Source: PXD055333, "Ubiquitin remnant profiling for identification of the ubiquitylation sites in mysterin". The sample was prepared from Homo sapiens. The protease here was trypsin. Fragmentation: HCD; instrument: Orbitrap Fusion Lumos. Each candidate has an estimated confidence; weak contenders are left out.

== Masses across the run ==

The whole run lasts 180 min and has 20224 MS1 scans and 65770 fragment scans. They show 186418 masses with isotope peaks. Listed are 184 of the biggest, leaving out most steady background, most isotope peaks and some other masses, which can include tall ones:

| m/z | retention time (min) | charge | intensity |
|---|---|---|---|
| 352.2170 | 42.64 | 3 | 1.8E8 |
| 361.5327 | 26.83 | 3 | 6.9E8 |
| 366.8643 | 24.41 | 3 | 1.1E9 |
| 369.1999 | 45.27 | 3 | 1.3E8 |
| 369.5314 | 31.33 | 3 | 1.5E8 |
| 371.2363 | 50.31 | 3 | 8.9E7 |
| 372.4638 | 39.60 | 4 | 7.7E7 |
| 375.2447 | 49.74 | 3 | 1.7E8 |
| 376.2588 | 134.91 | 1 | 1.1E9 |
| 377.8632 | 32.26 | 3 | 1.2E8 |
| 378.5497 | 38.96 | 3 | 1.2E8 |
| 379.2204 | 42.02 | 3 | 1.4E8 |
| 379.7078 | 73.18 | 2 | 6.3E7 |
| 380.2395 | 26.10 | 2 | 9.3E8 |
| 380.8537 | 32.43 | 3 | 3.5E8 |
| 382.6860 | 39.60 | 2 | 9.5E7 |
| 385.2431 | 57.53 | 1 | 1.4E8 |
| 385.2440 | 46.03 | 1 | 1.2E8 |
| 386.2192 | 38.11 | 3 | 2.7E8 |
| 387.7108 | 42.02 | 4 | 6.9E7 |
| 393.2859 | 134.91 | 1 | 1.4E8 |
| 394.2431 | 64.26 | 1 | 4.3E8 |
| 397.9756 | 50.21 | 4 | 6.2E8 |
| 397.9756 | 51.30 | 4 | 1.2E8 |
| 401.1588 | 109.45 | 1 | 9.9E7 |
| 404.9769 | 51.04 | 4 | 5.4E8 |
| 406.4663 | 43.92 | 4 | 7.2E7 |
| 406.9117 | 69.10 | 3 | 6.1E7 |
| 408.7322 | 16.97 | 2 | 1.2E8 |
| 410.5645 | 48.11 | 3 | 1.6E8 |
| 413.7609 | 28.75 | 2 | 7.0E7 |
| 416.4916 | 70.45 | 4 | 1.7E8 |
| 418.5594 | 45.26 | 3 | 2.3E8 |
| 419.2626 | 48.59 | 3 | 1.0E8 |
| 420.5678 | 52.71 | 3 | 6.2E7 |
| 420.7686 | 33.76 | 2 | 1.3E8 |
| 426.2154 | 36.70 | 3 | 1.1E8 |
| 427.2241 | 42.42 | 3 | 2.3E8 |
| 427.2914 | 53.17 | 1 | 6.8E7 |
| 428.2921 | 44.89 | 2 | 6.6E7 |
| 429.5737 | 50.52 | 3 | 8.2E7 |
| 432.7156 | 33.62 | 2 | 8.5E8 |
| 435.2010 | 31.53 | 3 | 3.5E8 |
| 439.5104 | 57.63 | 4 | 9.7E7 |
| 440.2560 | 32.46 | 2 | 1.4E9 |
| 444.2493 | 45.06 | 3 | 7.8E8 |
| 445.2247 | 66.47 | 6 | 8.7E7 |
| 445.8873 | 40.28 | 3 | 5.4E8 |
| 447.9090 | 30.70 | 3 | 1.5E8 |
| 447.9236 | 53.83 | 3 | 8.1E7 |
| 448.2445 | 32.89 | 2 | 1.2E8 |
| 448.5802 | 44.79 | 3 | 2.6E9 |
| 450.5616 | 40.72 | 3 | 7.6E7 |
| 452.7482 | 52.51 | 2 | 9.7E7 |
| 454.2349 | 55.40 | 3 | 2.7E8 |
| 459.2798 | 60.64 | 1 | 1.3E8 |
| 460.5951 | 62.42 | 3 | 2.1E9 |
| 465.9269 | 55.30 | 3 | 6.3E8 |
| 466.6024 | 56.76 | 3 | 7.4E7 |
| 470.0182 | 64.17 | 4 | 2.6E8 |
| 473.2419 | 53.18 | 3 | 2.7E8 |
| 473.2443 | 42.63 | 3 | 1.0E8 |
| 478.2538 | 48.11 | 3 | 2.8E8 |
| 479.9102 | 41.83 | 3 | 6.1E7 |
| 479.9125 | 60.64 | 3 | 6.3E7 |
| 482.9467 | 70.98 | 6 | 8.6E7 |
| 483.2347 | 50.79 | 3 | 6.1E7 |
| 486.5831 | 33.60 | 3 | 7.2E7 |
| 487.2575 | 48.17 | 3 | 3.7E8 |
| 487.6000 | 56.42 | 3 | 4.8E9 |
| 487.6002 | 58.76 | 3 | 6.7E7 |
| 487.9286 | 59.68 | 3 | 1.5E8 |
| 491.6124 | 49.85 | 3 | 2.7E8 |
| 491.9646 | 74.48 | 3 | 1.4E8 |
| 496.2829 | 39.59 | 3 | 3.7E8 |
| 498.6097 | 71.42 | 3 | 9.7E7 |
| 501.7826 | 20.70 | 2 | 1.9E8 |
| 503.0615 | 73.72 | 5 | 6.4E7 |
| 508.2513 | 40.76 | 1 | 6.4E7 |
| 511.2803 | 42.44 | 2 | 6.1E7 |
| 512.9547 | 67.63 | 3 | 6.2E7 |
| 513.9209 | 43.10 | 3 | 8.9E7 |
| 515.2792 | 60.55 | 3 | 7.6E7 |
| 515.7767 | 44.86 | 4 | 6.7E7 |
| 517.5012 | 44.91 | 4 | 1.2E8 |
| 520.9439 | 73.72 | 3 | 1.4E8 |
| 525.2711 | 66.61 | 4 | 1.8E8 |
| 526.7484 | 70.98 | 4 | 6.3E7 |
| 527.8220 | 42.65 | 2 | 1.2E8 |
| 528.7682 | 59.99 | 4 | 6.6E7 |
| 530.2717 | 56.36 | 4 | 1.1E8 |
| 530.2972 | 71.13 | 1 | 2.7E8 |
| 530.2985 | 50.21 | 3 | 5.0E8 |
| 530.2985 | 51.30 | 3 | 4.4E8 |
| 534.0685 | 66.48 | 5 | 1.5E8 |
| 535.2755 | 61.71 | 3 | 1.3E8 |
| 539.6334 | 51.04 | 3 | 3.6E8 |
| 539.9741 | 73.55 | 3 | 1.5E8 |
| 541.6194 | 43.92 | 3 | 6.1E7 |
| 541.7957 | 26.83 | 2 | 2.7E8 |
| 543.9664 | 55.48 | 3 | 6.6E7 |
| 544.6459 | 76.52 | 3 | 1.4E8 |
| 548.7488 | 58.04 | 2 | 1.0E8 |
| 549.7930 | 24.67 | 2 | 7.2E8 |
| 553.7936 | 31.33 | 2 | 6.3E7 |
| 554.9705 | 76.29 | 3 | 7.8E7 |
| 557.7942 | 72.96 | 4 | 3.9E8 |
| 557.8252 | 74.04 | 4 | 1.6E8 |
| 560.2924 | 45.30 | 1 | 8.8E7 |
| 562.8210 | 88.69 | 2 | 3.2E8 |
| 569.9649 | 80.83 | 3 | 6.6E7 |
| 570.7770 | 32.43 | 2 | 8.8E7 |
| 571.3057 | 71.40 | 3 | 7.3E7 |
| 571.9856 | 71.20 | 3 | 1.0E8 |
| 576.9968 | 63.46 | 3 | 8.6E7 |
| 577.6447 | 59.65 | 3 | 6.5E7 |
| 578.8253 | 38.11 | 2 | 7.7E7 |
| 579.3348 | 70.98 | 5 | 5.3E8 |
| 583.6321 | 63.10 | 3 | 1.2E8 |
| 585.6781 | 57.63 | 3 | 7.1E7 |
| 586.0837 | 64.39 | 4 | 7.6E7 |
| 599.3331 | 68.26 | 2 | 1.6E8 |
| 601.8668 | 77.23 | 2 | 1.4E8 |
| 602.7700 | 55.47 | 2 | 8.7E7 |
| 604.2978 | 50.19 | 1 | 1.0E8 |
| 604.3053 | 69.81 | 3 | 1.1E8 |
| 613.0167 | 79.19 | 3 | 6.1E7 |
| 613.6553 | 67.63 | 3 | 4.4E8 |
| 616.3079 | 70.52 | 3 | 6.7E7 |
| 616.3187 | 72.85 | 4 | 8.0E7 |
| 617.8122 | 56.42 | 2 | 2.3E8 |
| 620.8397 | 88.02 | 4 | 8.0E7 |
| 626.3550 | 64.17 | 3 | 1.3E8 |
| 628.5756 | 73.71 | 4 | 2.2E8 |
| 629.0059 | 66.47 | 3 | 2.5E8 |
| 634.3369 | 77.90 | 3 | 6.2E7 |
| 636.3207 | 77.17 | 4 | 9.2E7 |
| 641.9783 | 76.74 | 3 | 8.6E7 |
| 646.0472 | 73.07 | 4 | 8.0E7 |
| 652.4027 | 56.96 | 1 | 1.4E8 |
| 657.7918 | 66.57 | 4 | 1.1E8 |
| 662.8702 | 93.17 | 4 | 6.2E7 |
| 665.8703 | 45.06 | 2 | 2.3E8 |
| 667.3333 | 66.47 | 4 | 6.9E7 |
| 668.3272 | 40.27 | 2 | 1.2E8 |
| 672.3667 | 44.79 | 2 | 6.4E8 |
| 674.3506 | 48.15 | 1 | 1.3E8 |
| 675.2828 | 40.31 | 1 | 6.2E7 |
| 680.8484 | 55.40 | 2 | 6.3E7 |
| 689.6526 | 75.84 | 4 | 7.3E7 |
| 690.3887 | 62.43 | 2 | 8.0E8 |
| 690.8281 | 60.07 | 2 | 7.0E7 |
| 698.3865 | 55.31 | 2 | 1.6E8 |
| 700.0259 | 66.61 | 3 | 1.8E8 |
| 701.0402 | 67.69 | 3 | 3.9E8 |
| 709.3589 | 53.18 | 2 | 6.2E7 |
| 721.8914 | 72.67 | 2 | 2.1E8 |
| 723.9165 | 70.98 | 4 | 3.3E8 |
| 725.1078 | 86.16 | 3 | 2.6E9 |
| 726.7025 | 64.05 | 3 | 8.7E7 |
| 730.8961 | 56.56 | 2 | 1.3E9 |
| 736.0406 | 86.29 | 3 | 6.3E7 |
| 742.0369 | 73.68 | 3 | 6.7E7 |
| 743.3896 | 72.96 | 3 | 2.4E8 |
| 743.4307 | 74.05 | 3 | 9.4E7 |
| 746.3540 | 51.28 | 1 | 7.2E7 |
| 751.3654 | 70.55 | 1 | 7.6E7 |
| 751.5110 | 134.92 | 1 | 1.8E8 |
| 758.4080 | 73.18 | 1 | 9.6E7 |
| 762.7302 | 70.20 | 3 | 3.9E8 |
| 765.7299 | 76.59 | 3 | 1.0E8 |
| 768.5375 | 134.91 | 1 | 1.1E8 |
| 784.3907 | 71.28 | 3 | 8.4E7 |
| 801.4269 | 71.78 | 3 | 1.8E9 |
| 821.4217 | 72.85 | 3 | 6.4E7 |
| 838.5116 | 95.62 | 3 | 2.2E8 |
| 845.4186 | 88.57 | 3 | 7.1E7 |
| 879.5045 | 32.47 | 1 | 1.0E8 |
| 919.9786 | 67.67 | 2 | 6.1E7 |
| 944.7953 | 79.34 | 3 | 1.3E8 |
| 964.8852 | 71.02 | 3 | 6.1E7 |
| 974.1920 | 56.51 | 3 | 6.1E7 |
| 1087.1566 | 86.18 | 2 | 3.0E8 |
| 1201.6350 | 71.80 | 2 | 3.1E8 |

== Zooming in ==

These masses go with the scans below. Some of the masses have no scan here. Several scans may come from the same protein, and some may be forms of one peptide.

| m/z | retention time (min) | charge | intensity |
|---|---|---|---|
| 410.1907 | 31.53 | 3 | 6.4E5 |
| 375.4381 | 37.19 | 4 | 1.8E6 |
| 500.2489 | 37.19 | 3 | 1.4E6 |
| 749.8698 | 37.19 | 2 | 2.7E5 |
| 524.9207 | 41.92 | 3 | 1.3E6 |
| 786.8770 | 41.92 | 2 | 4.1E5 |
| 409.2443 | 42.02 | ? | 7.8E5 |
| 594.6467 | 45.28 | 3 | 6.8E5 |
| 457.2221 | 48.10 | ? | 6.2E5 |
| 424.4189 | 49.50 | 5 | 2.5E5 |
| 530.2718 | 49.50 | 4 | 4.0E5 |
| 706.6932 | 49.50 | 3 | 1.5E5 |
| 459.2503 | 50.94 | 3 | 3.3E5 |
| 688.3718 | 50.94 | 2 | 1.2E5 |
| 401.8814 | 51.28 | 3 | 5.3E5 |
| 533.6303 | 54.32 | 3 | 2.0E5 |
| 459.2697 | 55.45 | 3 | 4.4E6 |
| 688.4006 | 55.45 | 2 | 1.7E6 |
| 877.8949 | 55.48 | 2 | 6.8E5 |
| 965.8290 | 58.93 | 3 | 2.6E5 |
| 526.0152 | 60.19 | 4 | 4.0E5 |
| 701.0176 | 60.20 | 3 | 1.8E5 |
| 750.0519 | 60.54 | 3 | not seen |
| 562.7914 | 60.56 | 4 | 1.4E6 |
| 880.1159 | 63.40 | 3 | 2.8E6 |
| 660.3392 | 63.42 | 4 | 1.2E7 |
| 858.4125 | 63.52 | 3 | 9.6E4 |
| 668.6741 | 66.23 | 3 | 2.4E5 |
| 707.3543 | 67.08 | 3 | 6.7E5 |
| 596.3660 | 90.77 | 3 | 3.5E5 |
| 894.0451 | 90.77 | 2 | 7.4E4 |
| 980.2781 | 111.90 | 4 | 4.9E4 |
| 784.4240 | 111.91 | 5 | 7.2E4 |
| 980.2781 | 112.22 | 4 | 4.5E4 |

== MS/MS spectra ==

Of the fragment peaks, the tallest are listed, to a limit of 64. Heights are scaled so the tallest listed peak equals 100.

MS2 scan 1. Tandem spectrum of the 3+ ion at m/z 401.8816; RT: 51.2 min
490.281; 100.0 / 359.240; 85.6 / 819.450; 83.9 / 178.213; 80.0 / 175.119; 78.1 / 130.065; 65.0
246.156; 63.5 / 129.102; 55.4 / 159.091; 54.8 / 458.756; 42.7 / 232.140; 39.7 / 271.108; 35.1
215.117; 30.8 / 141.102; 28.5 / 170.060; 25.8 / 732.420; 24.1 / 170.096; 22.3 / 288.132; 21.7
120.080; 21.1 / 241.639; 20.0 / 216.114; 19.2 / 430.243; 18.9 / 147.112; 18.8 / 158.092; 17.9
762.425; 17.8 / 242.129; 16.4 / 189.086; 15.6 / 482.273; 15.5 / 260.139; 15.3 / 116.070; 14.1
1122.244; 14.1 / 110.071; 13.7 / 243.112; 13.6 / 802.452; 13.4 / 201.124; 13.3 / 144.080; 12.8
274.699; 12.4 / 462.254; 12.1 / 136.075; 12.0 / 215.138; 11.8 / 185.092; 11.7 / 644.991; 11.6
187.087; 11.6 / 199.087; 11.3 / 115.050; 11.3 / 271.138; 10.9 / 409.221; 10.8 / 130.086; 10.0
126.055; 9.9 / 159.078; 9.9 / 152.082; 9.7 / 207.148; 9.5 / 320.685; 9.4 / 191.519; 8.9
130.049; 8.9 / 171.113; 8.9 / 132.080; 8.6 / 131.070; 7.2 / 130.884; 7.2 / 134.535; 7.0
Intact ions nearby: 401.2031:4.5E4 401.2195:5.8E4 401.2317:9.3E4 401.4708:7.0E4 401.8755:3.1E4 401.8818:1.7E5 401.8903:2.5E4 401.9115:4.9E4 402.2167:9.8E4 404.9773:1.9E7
Top hit: WTPSK[GG]MIAR (very strong)
Explained peaks: 158.092 -> y1-NH3, 159.091 -> imm(W), 175.119 -> y1, 246.156 -> y2, 260.139 -> a2, 288.132 -> b2, 359.240 -> y3, 458.756 -> y7++, 490.281 -> y4, 732.420 -> y5, 819.450 -> y6

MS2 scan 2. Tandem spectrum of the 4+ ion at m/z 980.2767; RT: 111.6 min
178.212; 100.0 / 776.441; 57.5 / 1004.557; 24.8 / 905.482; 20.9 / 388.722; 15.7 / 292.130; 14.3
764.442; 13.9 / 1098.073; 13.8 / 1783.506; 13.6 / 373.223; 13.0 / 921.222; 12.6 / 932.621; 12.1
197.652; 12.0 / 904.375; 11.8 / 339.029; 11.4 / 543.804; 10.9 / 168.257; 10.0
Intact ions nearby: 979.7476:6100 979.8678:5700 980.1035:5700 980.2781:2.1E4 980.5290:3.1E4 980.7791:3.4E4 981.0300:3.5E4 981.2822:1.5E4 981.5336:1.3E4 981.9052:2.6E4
Top hit: YQPFKPLSIGGIIILK[GG]DTSEDIEELVEPVAAHGPK (very weak) / YQPFK[GG]PLSIGGIIILKDTSEDIEELVEPVAAHGPK (very weak)
Explained peaks (first sequence): 292.130 -> b2, 373.223 -> y11+++, 388.722 -> y8++, 764.442 -> b14++, 776.441 -> y8, 905.482 -> y9, 1004.557 -> y10

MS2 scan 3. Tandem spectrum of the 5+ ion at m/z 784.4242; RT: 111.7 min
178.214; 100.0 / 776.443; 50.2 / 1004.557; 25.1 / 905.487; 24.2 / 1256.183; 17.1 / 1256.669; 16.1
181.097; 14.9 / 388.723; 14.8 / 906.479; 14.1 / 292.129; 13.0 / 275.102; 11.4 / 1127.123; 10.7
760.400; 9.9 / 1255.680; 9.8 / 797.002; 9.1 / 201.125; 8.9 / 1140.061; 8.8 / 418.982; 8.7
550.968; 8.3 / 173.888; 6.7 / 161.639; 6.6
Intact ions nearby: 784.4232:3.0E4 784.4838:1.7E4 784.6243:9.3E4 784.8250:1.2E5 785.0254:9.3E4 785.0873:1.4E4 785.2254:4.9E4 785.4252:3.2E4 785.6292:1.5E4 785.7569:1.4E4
Top hit: YQPFK[GG]PLSIGGIIILKDTSEDIEELVEPVAAHGPK (very weak) / YQPFKPLSIGGIIILK[GG]DTSEDIEELVEPVAAHGPK (very weak)
Explained peaks (first sequence): 275.102 -> b2-NH3, 292.129 -> b2, 388.723 -> y8++, 776.443 -> y8, 905.487 -> y9, 1004.557 -> y10

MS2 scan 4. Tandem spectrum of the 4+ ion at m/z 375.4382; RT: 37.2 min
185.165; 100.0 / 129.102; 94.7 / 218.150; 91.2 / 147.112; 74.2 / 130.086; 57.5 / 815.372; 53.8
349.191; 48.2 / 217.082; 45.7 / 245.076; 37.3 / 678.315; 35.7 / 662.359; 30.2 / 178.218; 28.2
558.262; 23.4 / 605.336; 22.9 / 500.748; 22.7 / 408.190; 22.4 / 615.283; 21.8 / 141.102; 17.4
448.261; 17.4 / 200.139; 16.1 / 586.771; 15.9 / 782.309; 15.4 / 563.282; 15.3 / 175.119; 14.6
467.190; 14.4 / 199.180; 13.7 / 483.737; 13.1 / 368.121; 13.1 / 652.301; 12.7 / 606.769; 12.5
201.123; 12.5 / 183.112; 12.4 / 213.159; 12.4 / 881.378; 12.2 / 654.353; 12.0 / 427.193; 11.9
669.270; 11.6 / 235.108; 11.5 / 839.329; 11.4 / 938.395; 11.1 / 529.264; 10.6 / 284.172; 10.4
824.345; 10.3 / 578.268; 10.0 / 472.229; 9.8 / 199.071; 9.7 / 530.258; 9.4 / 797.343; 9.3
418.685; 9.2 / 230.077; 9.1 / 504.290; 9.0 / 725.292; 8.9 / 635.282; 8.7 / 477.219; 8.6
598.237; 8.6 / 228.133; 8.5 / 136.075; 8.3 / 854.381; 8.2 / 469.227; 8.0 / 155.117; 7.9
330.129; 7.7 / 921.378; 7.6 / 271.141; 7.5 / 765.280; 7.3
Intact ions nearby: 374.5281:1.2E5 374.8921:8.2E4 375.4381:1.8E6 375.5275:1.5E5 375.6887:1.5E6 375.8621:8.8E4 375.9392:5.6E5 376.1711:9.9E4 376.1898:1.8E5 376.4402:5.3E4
Top hit: VINDK[GG]HDDVMAK (very strong)
Explained peaks: 129.102 -> y1-H2O, 130.086 -> y1-NH3, 147.112 -> y1, 185.165 -> a2, 200.139 -> y2-H2O, 201.123 -> y2-NH3, 213.159 -> b2, 218.150 -> y2, 228.133 -> int(IN), 230.077 -> int(ND), 330.129 -> int(DDV), 349.191 -> y3, 368.121 -> int(HDD), 408.190 -> y7++, 448.261 -> y4, 467.190 -> int(HDDV), 529.264 -> y8++, 563.282 -> y5, 586.771 -> y9++, 635.282 -> y10-NH3++, 678.315 -> y6, 815.372 -> y7

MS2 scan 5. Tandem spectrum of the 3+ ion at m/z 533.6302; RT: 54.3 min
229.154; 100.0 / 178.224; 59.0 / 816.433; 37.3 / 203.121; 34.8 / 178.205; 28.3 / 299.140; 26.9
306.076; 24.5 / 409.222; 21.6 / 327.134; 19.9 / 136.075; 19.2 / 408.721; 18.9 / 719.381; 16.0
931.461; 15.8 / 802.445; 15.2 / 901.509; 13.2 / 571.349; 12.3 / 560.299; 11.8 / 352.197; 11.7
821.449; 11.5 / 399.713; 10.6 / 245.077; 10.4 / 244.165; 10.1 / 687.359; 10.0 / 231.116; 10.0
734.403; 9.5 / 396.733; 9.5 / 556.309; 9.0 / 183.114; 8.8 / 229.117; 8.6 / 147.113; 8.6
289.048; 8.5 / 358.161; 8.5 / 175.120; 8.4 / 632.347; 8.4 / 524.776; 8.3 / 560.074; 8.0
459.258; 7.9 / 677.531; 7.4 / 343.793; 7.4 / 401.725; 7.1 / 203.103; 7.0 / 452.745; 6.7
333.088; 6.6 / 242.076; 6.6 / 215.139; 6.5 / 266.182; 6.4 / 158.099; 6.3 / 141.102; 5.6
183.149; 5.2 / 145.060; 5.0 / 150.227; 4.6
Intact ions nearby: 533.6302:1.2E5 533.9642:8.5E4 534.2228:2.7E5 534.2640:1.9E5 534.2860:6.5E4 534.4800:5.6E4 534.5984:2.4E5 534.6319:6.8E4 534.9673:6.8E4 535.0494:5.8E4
Top hit: IDELQVVK[GG]TGGTPK (strong)
Explained peaks: 147.113 -> y1, 229.117 -> b2, 244.165 -> y2, 358.161 -> b3, 401.725 -> y7++, 459.258 -> y5, 556.309 -> y10-NH3++, 560.299 -> y6, 734.403 -> y13-H2O++, 802.445 -> y7, 901.509 -> y8

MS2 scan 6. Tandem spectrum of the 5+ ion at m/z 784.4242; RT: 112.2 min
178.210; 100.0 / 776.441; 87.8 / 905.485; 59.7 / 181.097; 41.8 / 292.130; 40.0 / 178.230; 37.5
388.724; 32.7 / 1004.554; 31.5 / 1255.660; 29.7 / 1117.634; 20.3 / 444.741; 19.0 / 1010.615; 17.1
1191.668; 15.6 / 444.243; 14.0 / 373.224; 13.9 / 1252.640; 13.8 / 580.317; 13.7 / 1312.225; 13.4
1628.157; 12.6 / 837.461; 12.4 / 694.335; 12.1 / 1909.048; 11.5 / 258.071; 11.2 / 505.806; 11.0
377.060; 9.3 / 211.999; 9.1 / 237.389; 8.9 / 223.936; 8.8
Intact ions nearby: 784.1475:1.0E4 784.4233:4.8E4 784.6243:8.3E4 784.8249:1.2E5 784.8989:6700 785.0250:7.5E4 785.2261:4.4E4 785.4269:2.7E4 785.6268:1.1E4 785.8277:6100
Top hit: YQPFKPLSIGGIIILK[GG]DTSEDIEELVEPVAAHGPK (very weak) / YQPFK[GG]PLSIGGIIILKDTSEDIEELVEPVAAHGPK (very weak)
Explained peaks (first sequence): 292.130 -> b2, 373.224 -> int(PFK), 388.724 -> y8++, 444.243 -> y9-H2O++, 580.317 -> y6, 776.441 -> y8, 905.485 -> y9, 1004.554 -> y10, 1117.634 -> y11, 1252.640 -> y22++

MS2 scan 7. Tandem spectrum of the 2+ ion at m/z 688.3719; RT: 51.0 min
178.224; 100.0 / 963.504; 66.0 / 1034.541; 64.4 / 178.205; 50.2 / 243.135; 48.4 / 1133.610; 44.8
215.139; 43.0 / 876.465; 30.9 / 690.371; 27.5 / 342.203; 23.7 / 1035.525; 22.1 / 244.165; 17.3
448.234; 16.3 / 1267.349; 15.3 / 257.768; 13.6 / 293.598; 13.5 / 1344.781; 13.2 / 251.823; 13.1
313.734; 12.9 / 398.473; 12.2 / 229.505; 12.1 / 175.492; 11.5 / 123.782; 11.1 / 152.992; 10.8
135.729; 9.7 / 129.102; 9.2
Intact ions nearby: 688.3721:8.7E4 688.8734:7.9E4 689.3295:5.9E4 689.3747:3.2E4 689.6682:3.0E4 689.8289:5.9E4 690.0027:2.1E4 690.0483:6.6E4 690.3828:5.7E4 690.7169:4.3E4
Top hit: IEVASSVK[GG]LC[Carbamidomethyl]R (very strong)
Explained peaks: 215.139 -> a2, 243.135 -> b2, 342.203 -> b3, 448.234 -> y3, 690.371 -> y4, 876.465 -> y6, 963.504 -> y7, 1034.541 -> y8, 1133.610 -> y9

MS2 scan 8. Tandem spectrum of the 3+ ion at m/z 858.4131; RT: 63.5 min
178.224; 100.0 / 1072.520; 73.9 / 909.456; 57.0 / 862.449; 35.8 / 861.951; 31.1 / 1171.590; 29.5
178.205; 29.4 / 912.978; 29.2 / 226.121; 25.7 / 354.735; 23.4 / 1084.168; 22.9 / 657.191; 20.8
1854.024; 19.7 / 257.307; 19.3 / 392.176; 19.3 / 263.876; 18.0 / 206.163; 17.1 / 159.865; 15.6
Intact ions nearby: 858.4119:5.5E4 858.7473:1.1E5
Top hit: SGC[Carbamidomethyl]QMSVTPQGGIVVYGGYSK[GG]QR (weak)
Explained peaks: 861.951 -> y15++, 862.449 -> y15++ 13C, 909.456 -> y7, 1072.520 -> y8, 1171.590 -> y9

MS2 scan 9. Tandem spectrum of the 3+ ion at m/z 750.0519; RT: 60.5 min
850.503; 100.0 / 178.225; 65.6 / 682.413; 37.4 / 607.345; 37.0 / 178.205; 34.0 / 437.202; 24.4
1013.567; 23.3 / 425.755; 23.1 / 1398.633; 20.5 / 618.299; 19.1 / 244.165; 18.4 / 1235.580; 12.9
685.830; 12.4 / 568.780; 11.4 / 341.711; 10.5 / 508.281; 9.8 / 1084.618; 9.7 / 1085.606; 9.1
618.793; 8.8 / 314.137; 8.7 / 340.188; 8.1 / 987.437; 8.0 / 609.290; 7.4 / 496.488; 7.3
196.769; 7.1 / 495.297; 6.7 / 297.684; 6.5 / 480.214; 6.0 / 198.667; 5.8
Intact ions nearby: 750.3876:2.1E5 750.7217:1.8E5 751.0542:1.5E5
Top hit: K[GG]SNC[Carbamidomethyl]KPSTFAYPAPLEVPK (moderate) / KSNC[Carbamidomethyl]K[GG]PSTFAYPAPLEVPK (very weak)
Explained peaks (first sequence): 244.165 -> y2, 340.188 -> int(PLE), 341.711 -> y6++, 425.755 -> y8++, 607.345 -> int(PAPLEV), 609.290 -> b10-H2O++, 618.299 -> b10++, 682.413 -> y6, 850.503 -> y8, 1013.567 -> y9, 1235.580 -> b10

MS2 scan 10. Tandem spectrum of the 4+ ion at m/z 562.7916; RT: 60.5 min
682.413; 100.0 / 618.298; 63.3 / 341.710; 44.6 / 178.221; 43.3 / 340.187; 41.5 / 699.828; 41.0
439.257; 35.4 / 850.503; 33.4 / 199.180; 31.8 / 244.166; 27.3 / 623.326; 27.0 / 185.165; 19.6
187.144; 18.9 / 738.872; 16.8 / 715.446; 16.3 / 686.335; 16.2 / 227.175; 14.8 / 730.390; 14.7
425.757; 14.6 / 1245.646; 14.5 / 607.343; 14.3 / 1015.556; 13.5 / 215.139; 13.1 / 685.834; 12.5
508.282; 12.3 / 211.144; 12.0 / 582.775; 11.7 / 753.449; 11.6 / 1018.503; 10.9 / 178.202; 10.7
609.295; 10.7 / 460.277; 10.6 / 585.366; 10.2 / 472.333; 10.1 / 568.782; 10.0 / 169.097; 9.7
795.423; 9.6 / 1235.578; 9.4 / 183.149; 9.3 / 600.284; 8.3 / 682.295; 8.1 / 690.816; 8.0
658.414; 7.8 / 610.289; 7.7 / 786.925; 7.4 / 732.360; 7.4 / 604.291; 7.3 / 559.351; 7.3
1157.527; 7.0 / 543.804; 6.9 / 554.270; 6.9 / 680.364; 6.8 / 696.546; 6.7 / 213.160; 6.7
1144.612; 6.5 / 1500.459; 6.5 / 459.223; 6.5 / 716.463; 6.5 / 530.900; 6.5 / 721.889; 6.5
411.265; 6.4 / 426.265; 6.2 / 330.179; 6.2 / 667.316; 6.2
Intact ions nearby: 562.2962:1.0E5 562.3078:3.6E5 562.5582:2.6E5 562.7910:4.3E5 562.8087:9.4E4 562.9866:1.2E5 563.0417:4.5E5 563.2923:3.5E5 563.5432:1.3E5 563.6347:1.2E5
Top hit: K[GG]SNC[Carbamidomethyl]KPSTFAYPAPLEVPK (moderate) / KSNC[Carbamidomethyl]K[GG]PSTFAYPAPLEVPK (very weak)
Explained peaks (first sequence): 244.166 -> y2, 330.179 -> b2, 340.187 -> int(PLE), 341.710 -> y6++, 425.757 -> y8++, 439.257 -> int(PLEV), 582.775 -> b9++, 585.366 -> y5, 607.343 -> y11-H2O++, 609.295 -> b10-H2O++, 618.298 -> b10++, 682.413 -> y6, 690.816 -> b11-H2O++, 699.828 -> b11++, 753.449 -> y7, 850.503 -> y8, 1235.578 -> b10

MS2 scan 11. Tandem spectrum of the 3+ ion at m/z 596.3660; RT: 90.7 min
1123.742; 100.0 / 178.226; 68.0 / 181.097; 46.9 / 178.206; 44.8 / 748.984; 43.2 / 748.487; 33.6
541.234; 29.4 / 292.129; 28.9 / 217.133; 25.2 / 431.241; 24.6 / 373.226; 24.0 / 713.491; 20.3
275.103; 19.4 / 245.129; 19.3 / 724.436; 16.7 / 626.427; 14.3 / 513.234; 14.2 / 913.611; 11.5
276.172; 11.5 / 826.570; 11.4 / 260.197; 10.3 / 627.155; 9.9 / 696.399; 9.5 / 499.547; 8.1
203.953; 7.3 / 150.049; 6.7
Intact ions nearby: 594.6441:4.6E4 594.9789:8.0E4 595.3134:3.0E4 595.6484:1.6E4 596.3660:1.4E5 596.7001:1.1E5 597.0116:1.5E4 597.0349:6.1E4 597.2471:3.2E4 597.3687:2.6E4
Top hit: YQPFKPLSIGGIIILK (strong)
Explained peaks: 260.197 -> y2, 275.103 -> b2-NH3, 292.129 -> b2, 373.226 -> int(PFK), 626.427 -> y12++, 713.491 -> y7, 748.487 -> y14++, 748.984 -> y14++ 13C, 826.570 -> y8, 913.611 -> y9, 1123.742 -> y11

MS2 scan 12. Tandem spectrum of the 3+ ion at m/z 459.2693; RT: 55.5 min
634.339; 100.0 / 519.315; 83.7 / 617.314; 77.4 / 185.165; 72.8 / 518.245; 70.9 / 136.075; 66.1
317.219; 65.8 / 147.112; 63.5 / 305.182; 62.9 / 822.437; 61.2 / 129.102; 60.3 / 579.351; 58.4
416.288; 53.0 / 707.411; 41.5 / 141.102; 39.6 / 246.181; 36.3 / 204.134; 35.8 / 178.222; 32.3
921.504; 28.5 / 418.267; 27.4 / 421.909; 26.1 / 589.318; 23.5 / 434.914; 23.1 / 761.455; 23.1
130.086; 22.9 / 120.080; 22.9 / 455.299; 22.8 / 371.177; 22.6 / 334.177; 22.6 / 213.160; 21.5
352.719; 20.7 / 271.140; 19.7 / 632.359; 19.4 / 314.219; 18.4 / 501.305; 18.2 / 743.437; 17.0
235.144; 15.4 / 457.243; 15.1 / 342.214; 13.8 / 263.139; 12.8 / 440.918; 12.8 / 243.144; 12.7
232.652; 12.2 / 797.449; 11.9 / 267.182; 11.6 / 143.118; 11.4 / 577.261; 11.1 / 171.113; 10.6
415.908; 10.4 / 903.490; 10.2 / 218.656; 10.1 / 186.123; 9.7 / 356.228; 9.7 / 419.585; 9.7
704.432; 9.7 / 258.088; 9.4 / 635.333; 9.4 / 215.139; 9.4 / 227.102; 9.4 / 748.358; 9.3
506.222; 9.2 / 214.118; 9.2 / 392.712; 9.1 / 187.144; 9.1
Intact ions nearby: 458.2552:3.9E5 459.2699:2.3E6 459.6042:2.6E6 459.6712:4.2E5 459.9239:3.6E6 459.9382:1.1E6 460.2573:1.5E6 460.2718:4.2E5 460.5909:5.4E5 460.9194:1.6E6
Top hit: VLK[GG]VDGAYVAVK (very strong)
Explained peaks: 129.102 -> y1-H2O, 130.086 -> y1-NH3, 136.075 -> imm(Y), 147.112 -> y1, 185.165 -> a2, 213.160 -> b2, 246.181 -> y2, 317.219 -> y3, 334.177 -> int(AYV), 416.288 -> y4, 455.299 -> b3, 457.243 -> int(K[GG]VD), 579.351 -> y5, 707.411 -> y7, 797.449 -> b7, 822.437 -> y8, 903.490 -> y9-H2O, 921.504 -> y9

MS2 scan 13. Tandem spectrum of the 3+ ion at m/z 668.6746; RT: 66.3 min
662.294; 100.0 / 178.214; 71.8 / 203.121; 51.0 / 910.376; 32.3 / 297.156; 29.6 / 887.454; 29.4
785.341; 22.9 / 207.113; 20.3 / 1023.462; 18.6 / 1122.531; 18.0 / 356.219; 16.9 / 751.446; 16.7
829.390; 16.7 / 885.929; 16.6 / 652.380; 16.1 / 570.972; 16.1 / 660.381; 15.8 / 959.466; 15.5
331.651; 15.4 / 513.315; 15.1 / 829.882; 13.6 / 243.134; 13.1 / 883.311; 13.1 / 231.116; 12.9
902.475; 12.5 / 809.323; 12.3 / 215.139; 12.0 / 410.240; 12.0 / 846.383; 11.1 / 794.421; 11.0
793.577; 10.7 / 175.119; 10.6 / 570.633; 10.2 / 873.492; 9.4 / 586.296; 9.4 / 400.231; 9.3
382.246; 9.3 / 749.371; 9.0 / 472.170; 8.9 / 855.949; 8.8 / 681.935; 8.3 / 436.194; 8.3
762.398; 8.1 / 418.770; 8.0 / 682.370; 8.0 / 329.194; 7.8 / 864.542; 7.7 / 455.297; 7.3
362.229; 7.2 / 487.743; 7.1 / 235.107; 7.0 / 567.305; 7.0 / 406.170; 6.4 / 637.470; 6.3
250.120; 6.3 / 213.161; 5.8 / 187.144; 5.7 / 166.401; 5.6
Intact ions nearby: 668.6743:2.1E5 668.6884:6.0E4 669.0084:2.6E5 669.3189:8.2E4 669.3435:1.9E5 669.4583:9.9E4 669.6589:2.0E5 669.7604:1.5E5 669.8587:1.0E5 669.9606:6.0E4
Top hit: VMPAQLK[GG]VLTM[Oxidation]PETC[Carbamidomethyl]R (very strong)
Explained peaks: 175.119 -> y1, 203.121 -> a2, 231.116 -> b2, 297.156 -> int(PAQ), 331.651 -> y5++, 410.240 -> int(PAQL), 436.194 -> y3, 455.297 -> int(LK[GG]V), 652.380 -> int(PAQLK[GG]), 662.294 -> y5, 751.446 -> int(PAQLK[GG]V), 809.323 -> y6, 846.383 -> y7-CH4SO, 887.454 -> y14++, 910.376 -> y7, 959.466 -> y8-CH4SO, 1023.462 -> y8, 1122.531 -> y9

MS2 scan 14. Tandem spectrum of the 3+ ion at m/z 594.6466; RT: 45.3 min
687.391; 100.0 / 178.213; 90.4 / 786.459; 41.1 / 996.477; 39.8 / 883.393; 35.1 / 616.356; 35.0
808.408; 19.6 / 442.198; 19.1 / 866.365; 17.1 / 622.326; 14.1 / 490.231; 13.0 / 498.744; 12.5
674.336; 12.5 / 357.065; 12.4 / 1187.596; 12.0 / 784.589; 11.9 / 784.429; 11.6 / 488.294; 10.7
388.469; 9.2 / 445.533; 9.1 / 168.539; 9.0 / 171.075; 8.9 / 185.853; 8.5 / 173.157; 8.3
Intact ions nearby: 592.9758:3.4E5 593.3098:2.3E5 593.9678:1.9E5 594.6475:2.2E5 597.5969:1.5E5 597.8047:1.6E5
Top hit: NTSSHVQELVAQK[GG]AR (strong)
Explained peaks: 442.198 -> b8++, 488.294 -> y3, 490.231 -> b9-NH3++, 498.744 -> b9++, 616.356 -> y4, 687.391 -> y5, 786.459 -> y6, 866.365 -> b8-NH3, 883.393 -> b8, 996.477 -> b9

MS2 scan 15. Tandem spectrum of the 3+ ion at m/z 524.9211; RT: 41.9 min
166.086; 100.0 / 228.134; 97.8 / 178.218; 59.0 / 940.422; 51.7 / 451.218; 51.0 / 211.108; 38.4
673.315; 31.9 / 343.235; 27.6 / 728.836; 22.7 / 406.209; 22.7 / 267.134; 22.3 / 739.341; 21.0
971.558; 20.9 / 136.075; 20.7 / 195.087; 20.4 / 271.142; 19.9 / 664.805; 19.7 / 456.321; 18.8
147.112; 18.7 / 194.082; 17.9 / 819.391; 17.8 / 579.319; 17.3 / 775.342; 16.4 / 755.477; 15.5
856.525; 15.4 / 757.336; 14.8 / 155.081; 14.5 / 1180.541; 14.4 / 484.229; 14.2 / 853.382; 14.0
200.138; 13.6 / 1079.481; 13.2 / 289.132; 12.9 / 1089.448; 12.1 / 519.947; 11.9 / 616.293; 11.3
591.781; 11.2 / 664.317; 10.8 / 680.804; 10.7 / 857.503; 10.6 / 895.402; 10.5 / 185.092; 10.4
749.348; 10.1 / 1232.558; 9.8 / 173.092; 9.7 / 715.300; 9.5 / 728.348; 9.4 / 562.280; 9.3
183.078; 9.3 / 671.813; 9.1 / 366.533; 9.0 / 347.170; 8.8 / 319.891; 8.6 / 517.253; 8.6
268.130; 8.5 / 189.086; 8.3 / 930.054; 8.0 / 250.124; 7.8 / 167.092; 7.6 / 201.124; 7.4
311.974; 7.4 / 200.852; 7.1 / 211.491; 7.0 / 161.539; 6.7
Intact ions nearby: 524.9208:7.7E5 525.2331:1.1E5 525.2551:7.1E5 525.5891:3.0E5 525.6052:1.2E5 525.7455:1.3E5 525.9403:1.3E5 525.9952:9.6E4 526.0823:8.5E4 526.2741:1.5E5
Top hit: VQYK[GG]SNC[Carbamidomethyl]KPSTF (very strong)
Explained peaks: 136.075 -> imm(Y), 166.086 -> y1, 185.092 -> int(PS), 189.086 -> int(ST), 200.138 -> a2, 211.108 -> b2-NH3, 228.134 -> b2, 267.134 -> y2, 289.132 -> int(C[Carbamidomethyl]K), 406.209 -> int(YK[GG]), 451.218 -> y4, 562.280 -> y5-NH3, 579.319 -> y5, 591.781 -> y9++, 664.317 -> y10-H2O++, 664.805 -> y10-NH3++, 673.315 -> y10++, 728.348 -> y11-H2O++, 728.836 -> y11-NH3++, 739.341 -> y6, 853.382 -> y7, 940.422 -> y8

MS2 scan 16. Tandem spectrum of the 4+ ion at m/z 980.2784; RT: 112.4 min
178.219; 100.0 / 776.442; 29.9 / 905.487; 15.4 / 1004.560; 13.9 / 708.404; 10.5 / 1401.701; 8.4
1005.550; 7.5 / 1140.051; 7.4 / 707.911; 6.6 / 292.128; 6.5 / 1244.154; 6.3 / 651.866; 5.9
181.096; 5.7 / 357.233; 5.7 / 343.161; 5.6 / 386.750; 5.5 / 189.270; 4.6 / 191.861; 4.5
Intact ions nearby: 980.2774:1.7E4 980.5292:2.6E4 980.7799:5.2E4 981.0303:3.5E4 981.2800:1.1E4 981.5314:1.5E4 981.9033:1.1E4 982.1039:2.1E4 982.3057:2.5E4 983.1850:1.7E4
Top hit: YQPFKPLSIGGIIILK[GG]DTSEDIEELVEPVAAHGPK (weak) / YQPFK[GG]PLSIGGIIILKDTSEDIEELVEPVAAHGPK (very weak)
Explained peaks (first sequence): 292.128 -> b2, 707.911 -> b13++, 776.442 -> y8, 905.487 -> y9, 1004.560 -> y10, 1244.154 -> y22-NH3++

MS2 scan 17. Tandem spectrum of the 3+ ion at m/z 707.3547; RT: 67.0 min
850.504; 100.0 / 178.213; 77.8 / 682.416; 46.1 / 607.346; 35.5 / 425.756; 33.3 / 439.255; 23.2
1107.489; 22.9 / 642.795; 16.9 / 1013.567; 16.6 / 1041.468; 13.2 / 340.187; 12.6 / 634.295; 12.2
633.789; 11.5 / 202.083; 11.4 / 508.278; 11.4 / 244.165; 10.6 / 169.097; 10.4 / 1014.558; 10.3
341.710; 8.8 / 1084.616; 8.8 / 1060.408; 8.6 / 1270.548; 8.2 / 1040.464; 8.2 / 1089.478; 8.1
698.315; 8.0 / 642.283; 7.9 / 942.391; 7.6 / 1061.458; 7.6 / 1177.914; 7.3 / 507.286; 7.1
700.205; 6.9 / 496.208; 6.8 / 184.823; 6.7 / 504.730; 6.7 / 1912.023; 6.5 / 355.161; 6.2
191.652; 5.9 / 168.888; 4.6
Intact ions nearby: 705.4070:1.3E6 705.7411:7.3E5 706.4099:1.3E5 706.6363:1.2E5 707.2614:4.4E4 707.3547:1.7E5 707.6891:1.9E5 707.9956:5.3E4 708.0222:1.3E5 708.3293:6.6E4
Top hit: SNC[Carbamidomethyl]K[GG]PSTFAYPAPLEVPK (strong)
Explained peaks: 169.097 -> int(PA), 202.083 -> b2, 244.165 -> y2, 340.187 -> int(PLE), 341.710 -> y6++, 425.756 -> y8++, 439.255 -> int(PLEV), 507.286 -> y9++, 508.278 -> int(PAPLE), 607.346 -> int(PAPLEV), 682.416 -> y6, 850.504 -> y8, 1013.567 -> y9, 1084.616 -> y10, 1089.478 -> b9-H2O, 1107.489 -> b9, 1270.548 -> b10

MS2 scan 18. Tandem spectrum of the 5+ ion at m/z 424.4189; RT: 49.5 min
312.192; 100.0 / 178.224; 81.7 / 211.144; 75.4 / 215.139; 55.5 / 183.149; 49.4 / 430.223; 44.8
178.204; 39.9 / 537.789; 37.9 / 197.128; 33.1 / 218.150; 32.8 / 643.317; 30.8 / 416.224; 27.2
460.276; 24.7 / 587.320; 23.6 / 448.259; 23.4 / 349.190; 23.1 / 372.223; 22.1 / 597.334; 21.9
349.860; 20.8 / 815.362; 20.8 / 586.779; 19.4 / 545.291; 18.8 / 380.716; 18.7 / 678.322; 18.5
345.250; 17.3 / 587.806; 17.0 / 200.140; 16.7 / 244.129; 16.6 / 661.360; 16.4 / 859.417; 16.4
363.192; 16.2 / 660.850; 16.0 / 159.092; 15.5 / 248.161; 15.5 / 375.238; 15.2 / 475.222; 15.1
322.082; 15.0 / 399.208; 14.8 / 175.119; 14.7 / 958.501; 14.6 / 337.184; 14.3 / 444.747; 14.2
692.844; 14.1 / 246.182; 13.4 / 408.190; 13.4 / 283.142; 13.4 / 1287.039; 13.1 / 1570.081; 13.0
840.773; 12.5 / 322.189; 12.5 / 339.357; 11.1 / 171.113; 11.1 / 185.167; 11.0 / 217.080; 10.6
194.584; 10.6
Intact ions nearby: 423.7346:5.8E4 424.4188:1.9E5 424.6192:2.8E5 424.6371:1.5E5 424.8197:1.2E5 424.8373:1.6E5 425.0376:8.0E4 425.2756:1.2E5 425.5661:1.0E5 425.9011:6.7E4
Against scan 4, this peptide measures about 619.33 Da heavier. Shared peaks include scan 4's y2, y3, y4, y6, y7 and y7++.
Top hit: QLYSK[GG]VINDKHDDVMAK (very strong)
Explained peaks: 200.140 -> y2-H2O, 218.150 -> y2, 349.190 -> y3, 408.190 -> y7++, 448.259 -> y4, 475.222 -> b4-NH3, 586.779 -> y10++, 643.317 -> y11++, 678.322 -> y6, 692.844 -> y12++, 815.362 -> y7

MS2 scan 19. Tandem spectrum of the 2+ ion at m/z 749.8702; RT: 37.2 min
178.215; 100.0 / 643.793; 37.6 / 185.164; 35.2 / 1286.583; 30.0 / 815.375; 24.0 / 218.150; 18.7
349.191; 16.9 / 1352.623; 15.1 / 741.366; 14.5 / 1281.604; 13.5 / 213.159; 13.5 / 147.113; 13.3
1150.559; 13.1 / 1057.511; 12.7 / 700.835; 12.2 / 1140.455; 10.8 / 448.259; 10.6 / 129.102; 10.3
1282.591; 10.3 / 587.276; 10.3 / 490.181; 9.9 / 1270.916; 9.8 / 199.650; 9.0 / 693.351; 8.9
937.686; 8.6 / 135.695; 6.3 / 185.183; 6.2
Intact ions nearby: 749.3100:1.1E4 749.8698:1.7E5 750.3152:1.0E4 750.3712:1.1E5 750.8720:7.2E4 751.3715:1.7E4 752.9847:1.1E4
Same neutral mass as scan 4, in a different charge state and at about the same time. Recurring here: scan 4's b2, y1, y2, y3, y4 and y7.
Top hit: VINDK[GG]HDDVMAK (very strong)
Explained peaks: 129.102 -> y1-H2O, 147.113 -> y1, 185.164 -> a2, 213.159 -> b2, 218.150 -> y2, 349.191 -> y3, 448.259 -> y4, 643.793 -> y10++, 741.366 -> precursor-NH3++, 815.375 -> y7, 1057.511 -> y8, 1150.559 -> b9, 1281.604 -> b10, 1286.583 -> y10, 1352.623 -> b11

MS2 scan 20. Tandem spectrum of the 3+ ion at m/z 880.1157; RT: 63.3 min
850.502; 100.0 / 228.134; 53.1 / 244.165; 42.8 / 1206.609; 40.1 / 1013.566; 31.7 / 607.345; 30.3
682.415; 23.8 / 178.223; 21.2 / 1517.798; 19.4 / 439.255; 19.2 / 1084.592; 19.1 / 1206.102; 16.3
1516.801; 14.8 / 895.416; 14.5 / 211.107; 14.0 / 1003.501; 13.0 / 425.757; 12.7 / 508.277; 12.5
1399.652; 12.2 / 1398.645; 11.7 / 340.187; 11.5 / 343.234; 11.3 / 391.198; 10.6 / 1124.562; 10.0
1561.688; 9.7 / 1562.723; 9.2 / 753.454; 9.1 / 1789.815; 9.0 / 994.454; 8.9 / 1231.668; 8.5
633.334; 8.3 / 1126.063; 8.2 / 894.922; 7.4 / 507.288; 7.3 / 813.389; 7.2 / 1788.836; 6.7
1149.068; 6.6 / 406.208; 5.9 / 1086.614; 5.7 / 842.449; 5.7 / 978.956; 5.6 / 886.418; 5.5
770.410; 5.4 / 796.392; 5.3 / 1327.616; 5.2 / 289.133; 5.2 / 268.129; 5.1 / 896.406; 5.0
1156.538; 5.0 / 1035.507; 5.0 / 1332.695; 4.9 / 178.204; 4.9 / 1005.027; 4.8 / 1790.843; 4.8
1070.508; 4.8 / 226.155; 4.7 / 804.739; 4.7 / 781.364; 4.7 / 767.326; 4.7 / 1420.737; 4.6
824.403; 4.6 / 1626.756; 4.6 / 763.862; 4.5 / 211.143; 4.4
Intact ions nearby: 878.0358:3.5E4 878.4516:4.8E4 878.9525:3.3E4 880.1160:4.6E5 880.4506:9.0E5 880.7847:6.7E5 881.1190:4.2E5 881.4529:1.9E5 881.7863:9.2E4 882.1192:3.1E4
Compared with scan 17, this peptide measures about 518.28 Da heavier. The peaks in common include scan 17's y2, y6, y8, y8++, y9, y9++ and y10. Moved by the same mass: scan 17's b10 to 1788.836 (b14 here).
Top hit: VQYK[GG]SNC[Carbamidomethyl]KPSTFAYPAPLEVPK (very strong)
Explained peaks: 211.107 -> b2-NH3, 211.143 -> int(PL), 226.155 -> y2-H2O, 228.134 -> b2, 244.165 -> y2, 289.133 -> int(C[Carbamidomethyl]K), 340.187 -> int(PLE), 343.234 -> y3, 391.198 -> b3, 406.208 -> int(YK[GG]), 425.757 -> y8++, 439.255 -> int(PLEV), 507.288 -> y9++, 508.277 -> int(PAPLE), 607.345 -> int(PAPLEV), 633.334 -> b4, 682.415 -> y6, 753.454 -> y7, 813.389 -> b13++, 850.502 -> y8, 894.922 -> b14++, 895.416 -> b14++ 13C, 978.956 -> b16++, 1003.501 -> y18++, 1013.566 -> y9, 1084.592 -> y10, 1124.562 -> y19++, 1206.102 -> y20++, 1206.609 -> y20++ 13C, 1231.668 -> y11, 1516.801 -> y14, 1517.798 -> y14 13C, 1788.836 -> b14

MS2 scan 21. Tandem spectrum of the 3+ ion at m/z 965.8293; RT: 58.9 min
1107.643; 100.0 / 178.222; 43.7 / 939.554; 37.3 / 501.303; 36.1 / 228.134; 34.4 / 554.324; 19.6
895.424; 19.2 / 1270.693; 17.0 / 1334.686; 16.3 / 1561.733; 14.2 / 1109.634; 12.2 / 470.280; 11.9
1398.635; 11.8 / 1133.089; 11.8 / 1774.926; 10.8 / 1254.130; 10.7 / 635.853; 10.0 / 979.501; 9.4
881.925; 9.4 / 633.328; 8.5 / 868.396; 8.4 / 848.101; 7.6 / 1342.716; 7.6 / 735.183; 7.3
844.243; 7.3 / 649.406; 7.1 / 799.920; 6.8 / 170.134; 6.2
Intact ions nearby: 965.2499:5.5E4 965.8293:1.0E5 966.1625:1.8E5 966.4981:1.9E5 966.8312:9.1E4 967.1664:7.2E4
Relative to scan 20, this peptide measures about 257.14 Da heavier. The peaks in common include that scan's b2 and b4. Shifted by that mass, divided by the ion's charge: scan 20's y2 to 501.303 (y4 here), y6 to 939.554 (y8 here), y8 to 1107.643 (y10 here), y8++ to 554.324 (y10++ here), y9 to 1270.693 (y11 here).
Top hit: VQYK[GG]SNC[Carbamidomethyl]KPSTFAYPAPLEVPKEK (moderate) / VQYKSNC[Carbamidomethyl]K[GG]PSTFAYPAPLEVPKEK (very weak)
Explained peaks (first sequence): 228.134 -> b2, 470.280 -> y8++, 501.303 -> y4, 554.324 -> y10++, 633.328 -> b4, 635.853 -> y11++, 939.554 -> y8, 1107.643 -> y10, 1270.693 -> y11, 1334.686 -> y22++

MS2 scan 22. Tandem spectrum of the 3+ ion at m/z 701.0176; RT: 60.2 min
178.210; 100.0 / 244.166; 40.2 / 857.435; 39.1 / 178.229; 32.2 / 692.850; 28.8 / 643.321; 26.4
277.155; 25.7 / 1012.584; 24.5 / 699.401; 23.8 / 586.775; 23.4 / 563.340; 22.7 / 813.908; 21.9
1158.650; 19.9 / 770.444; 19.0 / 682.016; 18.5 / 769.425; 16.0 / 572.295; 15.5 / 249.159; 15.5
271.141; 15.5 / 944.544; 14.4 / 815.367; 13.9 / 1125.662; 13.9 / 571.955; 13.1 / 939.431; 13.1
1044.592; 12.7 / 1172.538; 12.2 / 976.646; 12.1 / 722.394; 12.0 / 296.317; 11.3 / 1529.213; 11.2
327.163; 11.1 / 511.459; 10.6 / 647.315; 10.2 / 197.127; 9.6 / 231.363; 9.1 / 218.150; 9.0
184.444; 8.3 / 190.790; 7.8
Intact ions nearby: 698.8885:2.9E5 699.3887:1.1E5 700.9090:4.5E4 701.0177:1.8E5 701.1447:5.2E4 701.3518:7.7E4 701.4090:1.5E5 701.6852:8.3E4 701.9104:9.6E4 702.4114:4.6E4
Compared with scan 18, the neutral mass is about 17.03 Da lighter. Recurring here: that scan's y2, y7, y10++, y11++ and y12++.
Top hit: [Gln->pyro-Glu]-QLYSK[GG]VINDKHDDVMAK (strong)
Explained peaks: 197.127 -> a2, 218.150 -> y2, 571.955 -> y14+++, 572.295 -> y14+++ 13C, 586.775 -> y10++, 643.321 -> y11++, 692.850 -> y12++, 813.908 -> y13++, 815.367 -> y7, 857.435 -> y14++, 1172.538 -> y10

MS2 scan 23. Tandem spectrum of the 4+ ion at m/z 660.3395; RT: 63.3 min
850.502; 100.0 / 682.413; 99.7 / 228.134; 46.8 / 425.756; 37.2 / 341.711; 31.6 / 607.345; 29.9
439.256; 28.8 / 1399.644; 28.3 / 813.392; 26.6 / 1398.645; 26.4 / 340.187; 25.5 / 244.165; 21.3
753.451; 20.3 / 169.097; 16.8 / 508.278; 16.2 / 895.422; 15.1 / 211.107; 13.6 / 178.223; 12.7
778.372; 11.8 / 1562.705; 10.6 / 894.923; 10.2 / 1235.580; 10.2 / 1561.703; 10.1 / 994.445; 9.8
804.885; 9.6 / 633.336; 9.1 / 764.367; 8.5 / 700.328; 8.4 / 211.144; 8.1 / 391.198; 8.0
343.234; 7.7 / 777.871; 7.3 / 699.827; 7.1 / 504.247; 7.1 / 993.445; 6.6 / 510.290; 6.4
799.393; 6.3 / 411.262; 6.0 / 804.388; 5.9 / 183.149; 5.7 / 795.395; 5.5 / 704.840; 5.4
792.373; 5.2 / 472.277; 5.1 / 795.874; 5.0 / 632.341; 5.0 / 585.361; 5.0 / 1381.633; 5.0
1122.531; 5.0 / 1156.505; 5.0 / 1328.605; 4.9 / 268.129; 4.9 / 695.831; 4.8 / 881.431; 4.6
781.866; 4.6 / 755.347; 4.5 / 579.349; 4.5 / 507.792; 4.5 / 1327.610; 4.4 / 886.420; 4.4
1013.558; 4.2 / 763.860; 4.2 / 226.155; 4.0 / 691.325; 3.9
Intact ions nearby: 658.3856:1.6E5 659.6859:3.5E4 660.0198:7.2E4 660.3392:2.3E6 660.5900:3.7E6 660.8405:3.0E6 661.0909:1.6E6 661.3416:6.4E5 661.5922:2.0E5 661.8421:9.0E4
The same neutral mass as scan 20, at another charge and at about the same time. Recurring here: that scan's b14++, y2, y3, y6, y7, y8, y8++ and y9.
Top hit: VQYK[GG]SNC[Carbamidomethyl]KPSTFAYPAPLEVPK (strong)
Explained peaks: 169.097 -> int(PA), 183.149 -> int(PL-CO), 211.107 -> b2-NH3, 211.144 -> int(PL), 226.155 -> y2-H2O, 228.134 -> b2, 244.165 -> y2, 340.187 -> int(PLE), 341.711 -> y6++, 343.234 -> y3, 391.198 -> b3, 425.756 -> y8++, 439.256 -> int(PLEV), 472.277 -> y4, 504.247 -> int(PSTFA), 508.278 -> int(PAPLE), 585.361 -> y5, 607.345 -> int(PAPLEV), 633.336 -> b4, 682.413 -> y6, 695.831 -> b11-NH3++, 753.451 -> y7, 777.871 -> b12++, 778.372 -> b12++ 13C, 804.388 -> b13-H2O++, 804.885 -> b13-NH3++, 813.392 -> b13++, 850.502 -> y8, 894.923 -> b14++, 895.422 -> b14++ 13C, 994.445 -> b7, 1013.558 -> y9, 1122.531 -> b8

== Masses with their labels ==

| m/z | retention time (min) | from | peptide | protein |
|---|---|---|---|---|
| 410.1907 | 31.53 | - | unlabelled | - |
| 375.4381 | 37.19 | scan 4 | VINDK[GG]HDDVMAK | PSMD1 |
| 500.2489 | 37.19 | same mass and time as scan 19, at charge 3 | VINDK[GG]HDDVMAK | PSMD1 |
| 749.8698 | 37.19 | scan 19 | VINDK[GG]HDDVMAK | PSMD1 |
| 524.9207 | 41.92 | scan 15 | VQYK[GG]SNC[Carbamidomethyl]KPSTF | PSMD1 |
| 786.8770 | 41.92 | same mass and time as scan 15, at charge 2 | VQYK[GG]SNC[Carbamidomethyl]KPSTF | PSMD1 |
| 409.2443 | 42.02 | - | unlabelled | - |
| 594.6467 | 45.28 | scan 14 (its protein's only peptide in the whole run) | NTSSHVQELVAQK[GG]AR | RFWD3 (rests on one peptide) |
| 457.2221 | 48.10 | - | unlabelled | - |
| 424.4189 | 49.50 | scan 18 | QLYSK[GG]VINDKHDDVMAK | PSMD1 |
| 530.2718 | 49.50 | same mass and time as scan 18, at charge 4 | QLYSK[GG]VINDKHDDVMAK | PSMD1 |
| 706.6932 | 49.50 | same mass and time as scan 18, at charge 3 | QLYSK[GG]VINDKHDDVMAK | PSMD1 |
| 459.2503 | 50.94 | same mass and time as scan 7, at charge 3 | IEVASSVK[GG]LC[Carbamidomethyl]R | ATP2A2 |
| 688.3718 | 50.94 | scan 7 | IEVASSVK[GG]LC[Carbamidomethyl]R | ATP2A2 |
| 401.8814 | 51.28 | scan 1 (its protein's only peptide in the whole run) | WTPSK[GG]MIAR | DHPS (rests on one peptide) |
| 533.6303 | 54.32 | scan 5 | IDELQVVK[GG]TGGTPK | UBR5 |
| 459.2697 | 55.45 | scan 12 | VLK[GG]VDGAYVAVK | UBR5 |
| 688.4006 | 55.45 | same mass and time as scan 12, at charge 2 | VLK[GG]VDGAYVAVK | UBR5 |
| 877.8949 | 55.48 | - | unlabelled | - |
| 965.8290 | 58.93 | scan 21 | VQYK[GG]SNC[Carbamidomethyl]KPSTFAYPAPLEVPKEK (site uncertain) | PSMD1 |
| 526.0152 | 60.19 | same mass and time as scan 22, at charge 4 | [Gln->pyro-Glu]-QLYSK[GG]VINDKHDDVMAK | PSMD1 |
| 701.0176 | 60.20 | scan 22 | [Gln->pyro-Glu]-QLYSK[GG]VINDKHDDVMAK | PSMD1 |
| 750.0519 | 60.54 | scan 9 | K[GG]SNC[Carbamidomethyl]KPSTFAYPAPLEVPK (site uncertain) | PSMD1 |
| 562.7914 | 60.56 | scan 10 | K[GG]SNC[Carbamidomethyl]KPSTFAYPAPLEVPK (site uncertain) | PSMD1 |
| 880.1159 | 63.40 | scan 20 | VQYK[GG]SNC[Carbamidomethyl]KPSTFAYPAPLEVPK | PSMD1 |
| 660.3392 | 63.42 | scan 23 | VQYK[GG]SNC[Carbamidomethyl]KPSTFAYPAPLEVPK | PSMD1 |
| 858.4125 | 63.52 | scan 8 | SGC[Carbamidomethyl]QMSVTPQGGIVVYGGYSK[GG]QR (uncertain) | KLHDC4, if the peptide is right |
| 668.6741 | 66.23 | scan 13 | VMPAQLK[GG]VLTM[Oxidation]PETC[Carbamidomethyl]R | PSMD1 |
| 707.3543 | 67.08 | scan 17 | SNC[Carbamidomethyl]K[GG]PSTFAYPAPLEVPK | PSMD1 |
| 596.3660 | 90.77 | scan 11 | YQPFKPLSIGGIIILK | PSMD1 |
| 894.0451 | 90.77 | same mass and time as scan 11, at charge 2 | YQPFKPLSIGGIIILK | PSMD1 |
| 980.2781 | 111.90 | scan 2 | YQPFKPLSIGGIIILK[GG]DTSEDIEELVEPVAAHGPK (only a guess) | PSMD1, if the peptide is right |
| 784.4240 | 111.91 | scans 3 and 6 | YQPFKPLSIGGIIILK[GG]DTSEDIEELVEPVAAHGPK (only a guess) | PSMD1, if the peptide is right |
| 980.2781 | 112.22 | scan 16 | YQPFKPLSIGGIIILK[GG]DTSEDIEELVEPVAAHGPK (only a guess) | PSMD1, if the peptide is right |

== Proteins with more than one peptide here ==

- Scans 4, 9, 10, 11, 13, 15, 17, 18, 19, 20, 21, 22 and 23: 9 peptides of 26S proteasome non-ATPase regulatory subunit 1 (PSMD1, Q99460). These scans cover residues 711-727, 800-823 and 884-915 of its 953 residues. Scans 2, 3, 6 and 16 may belong here too.
- Scans 5 and 12: 2 peptides of E3 ubiquitin-protein ligase UBR5 (UBR5, O95071). These scans cover residues 670-681 and 713-726 of its 2799 residues.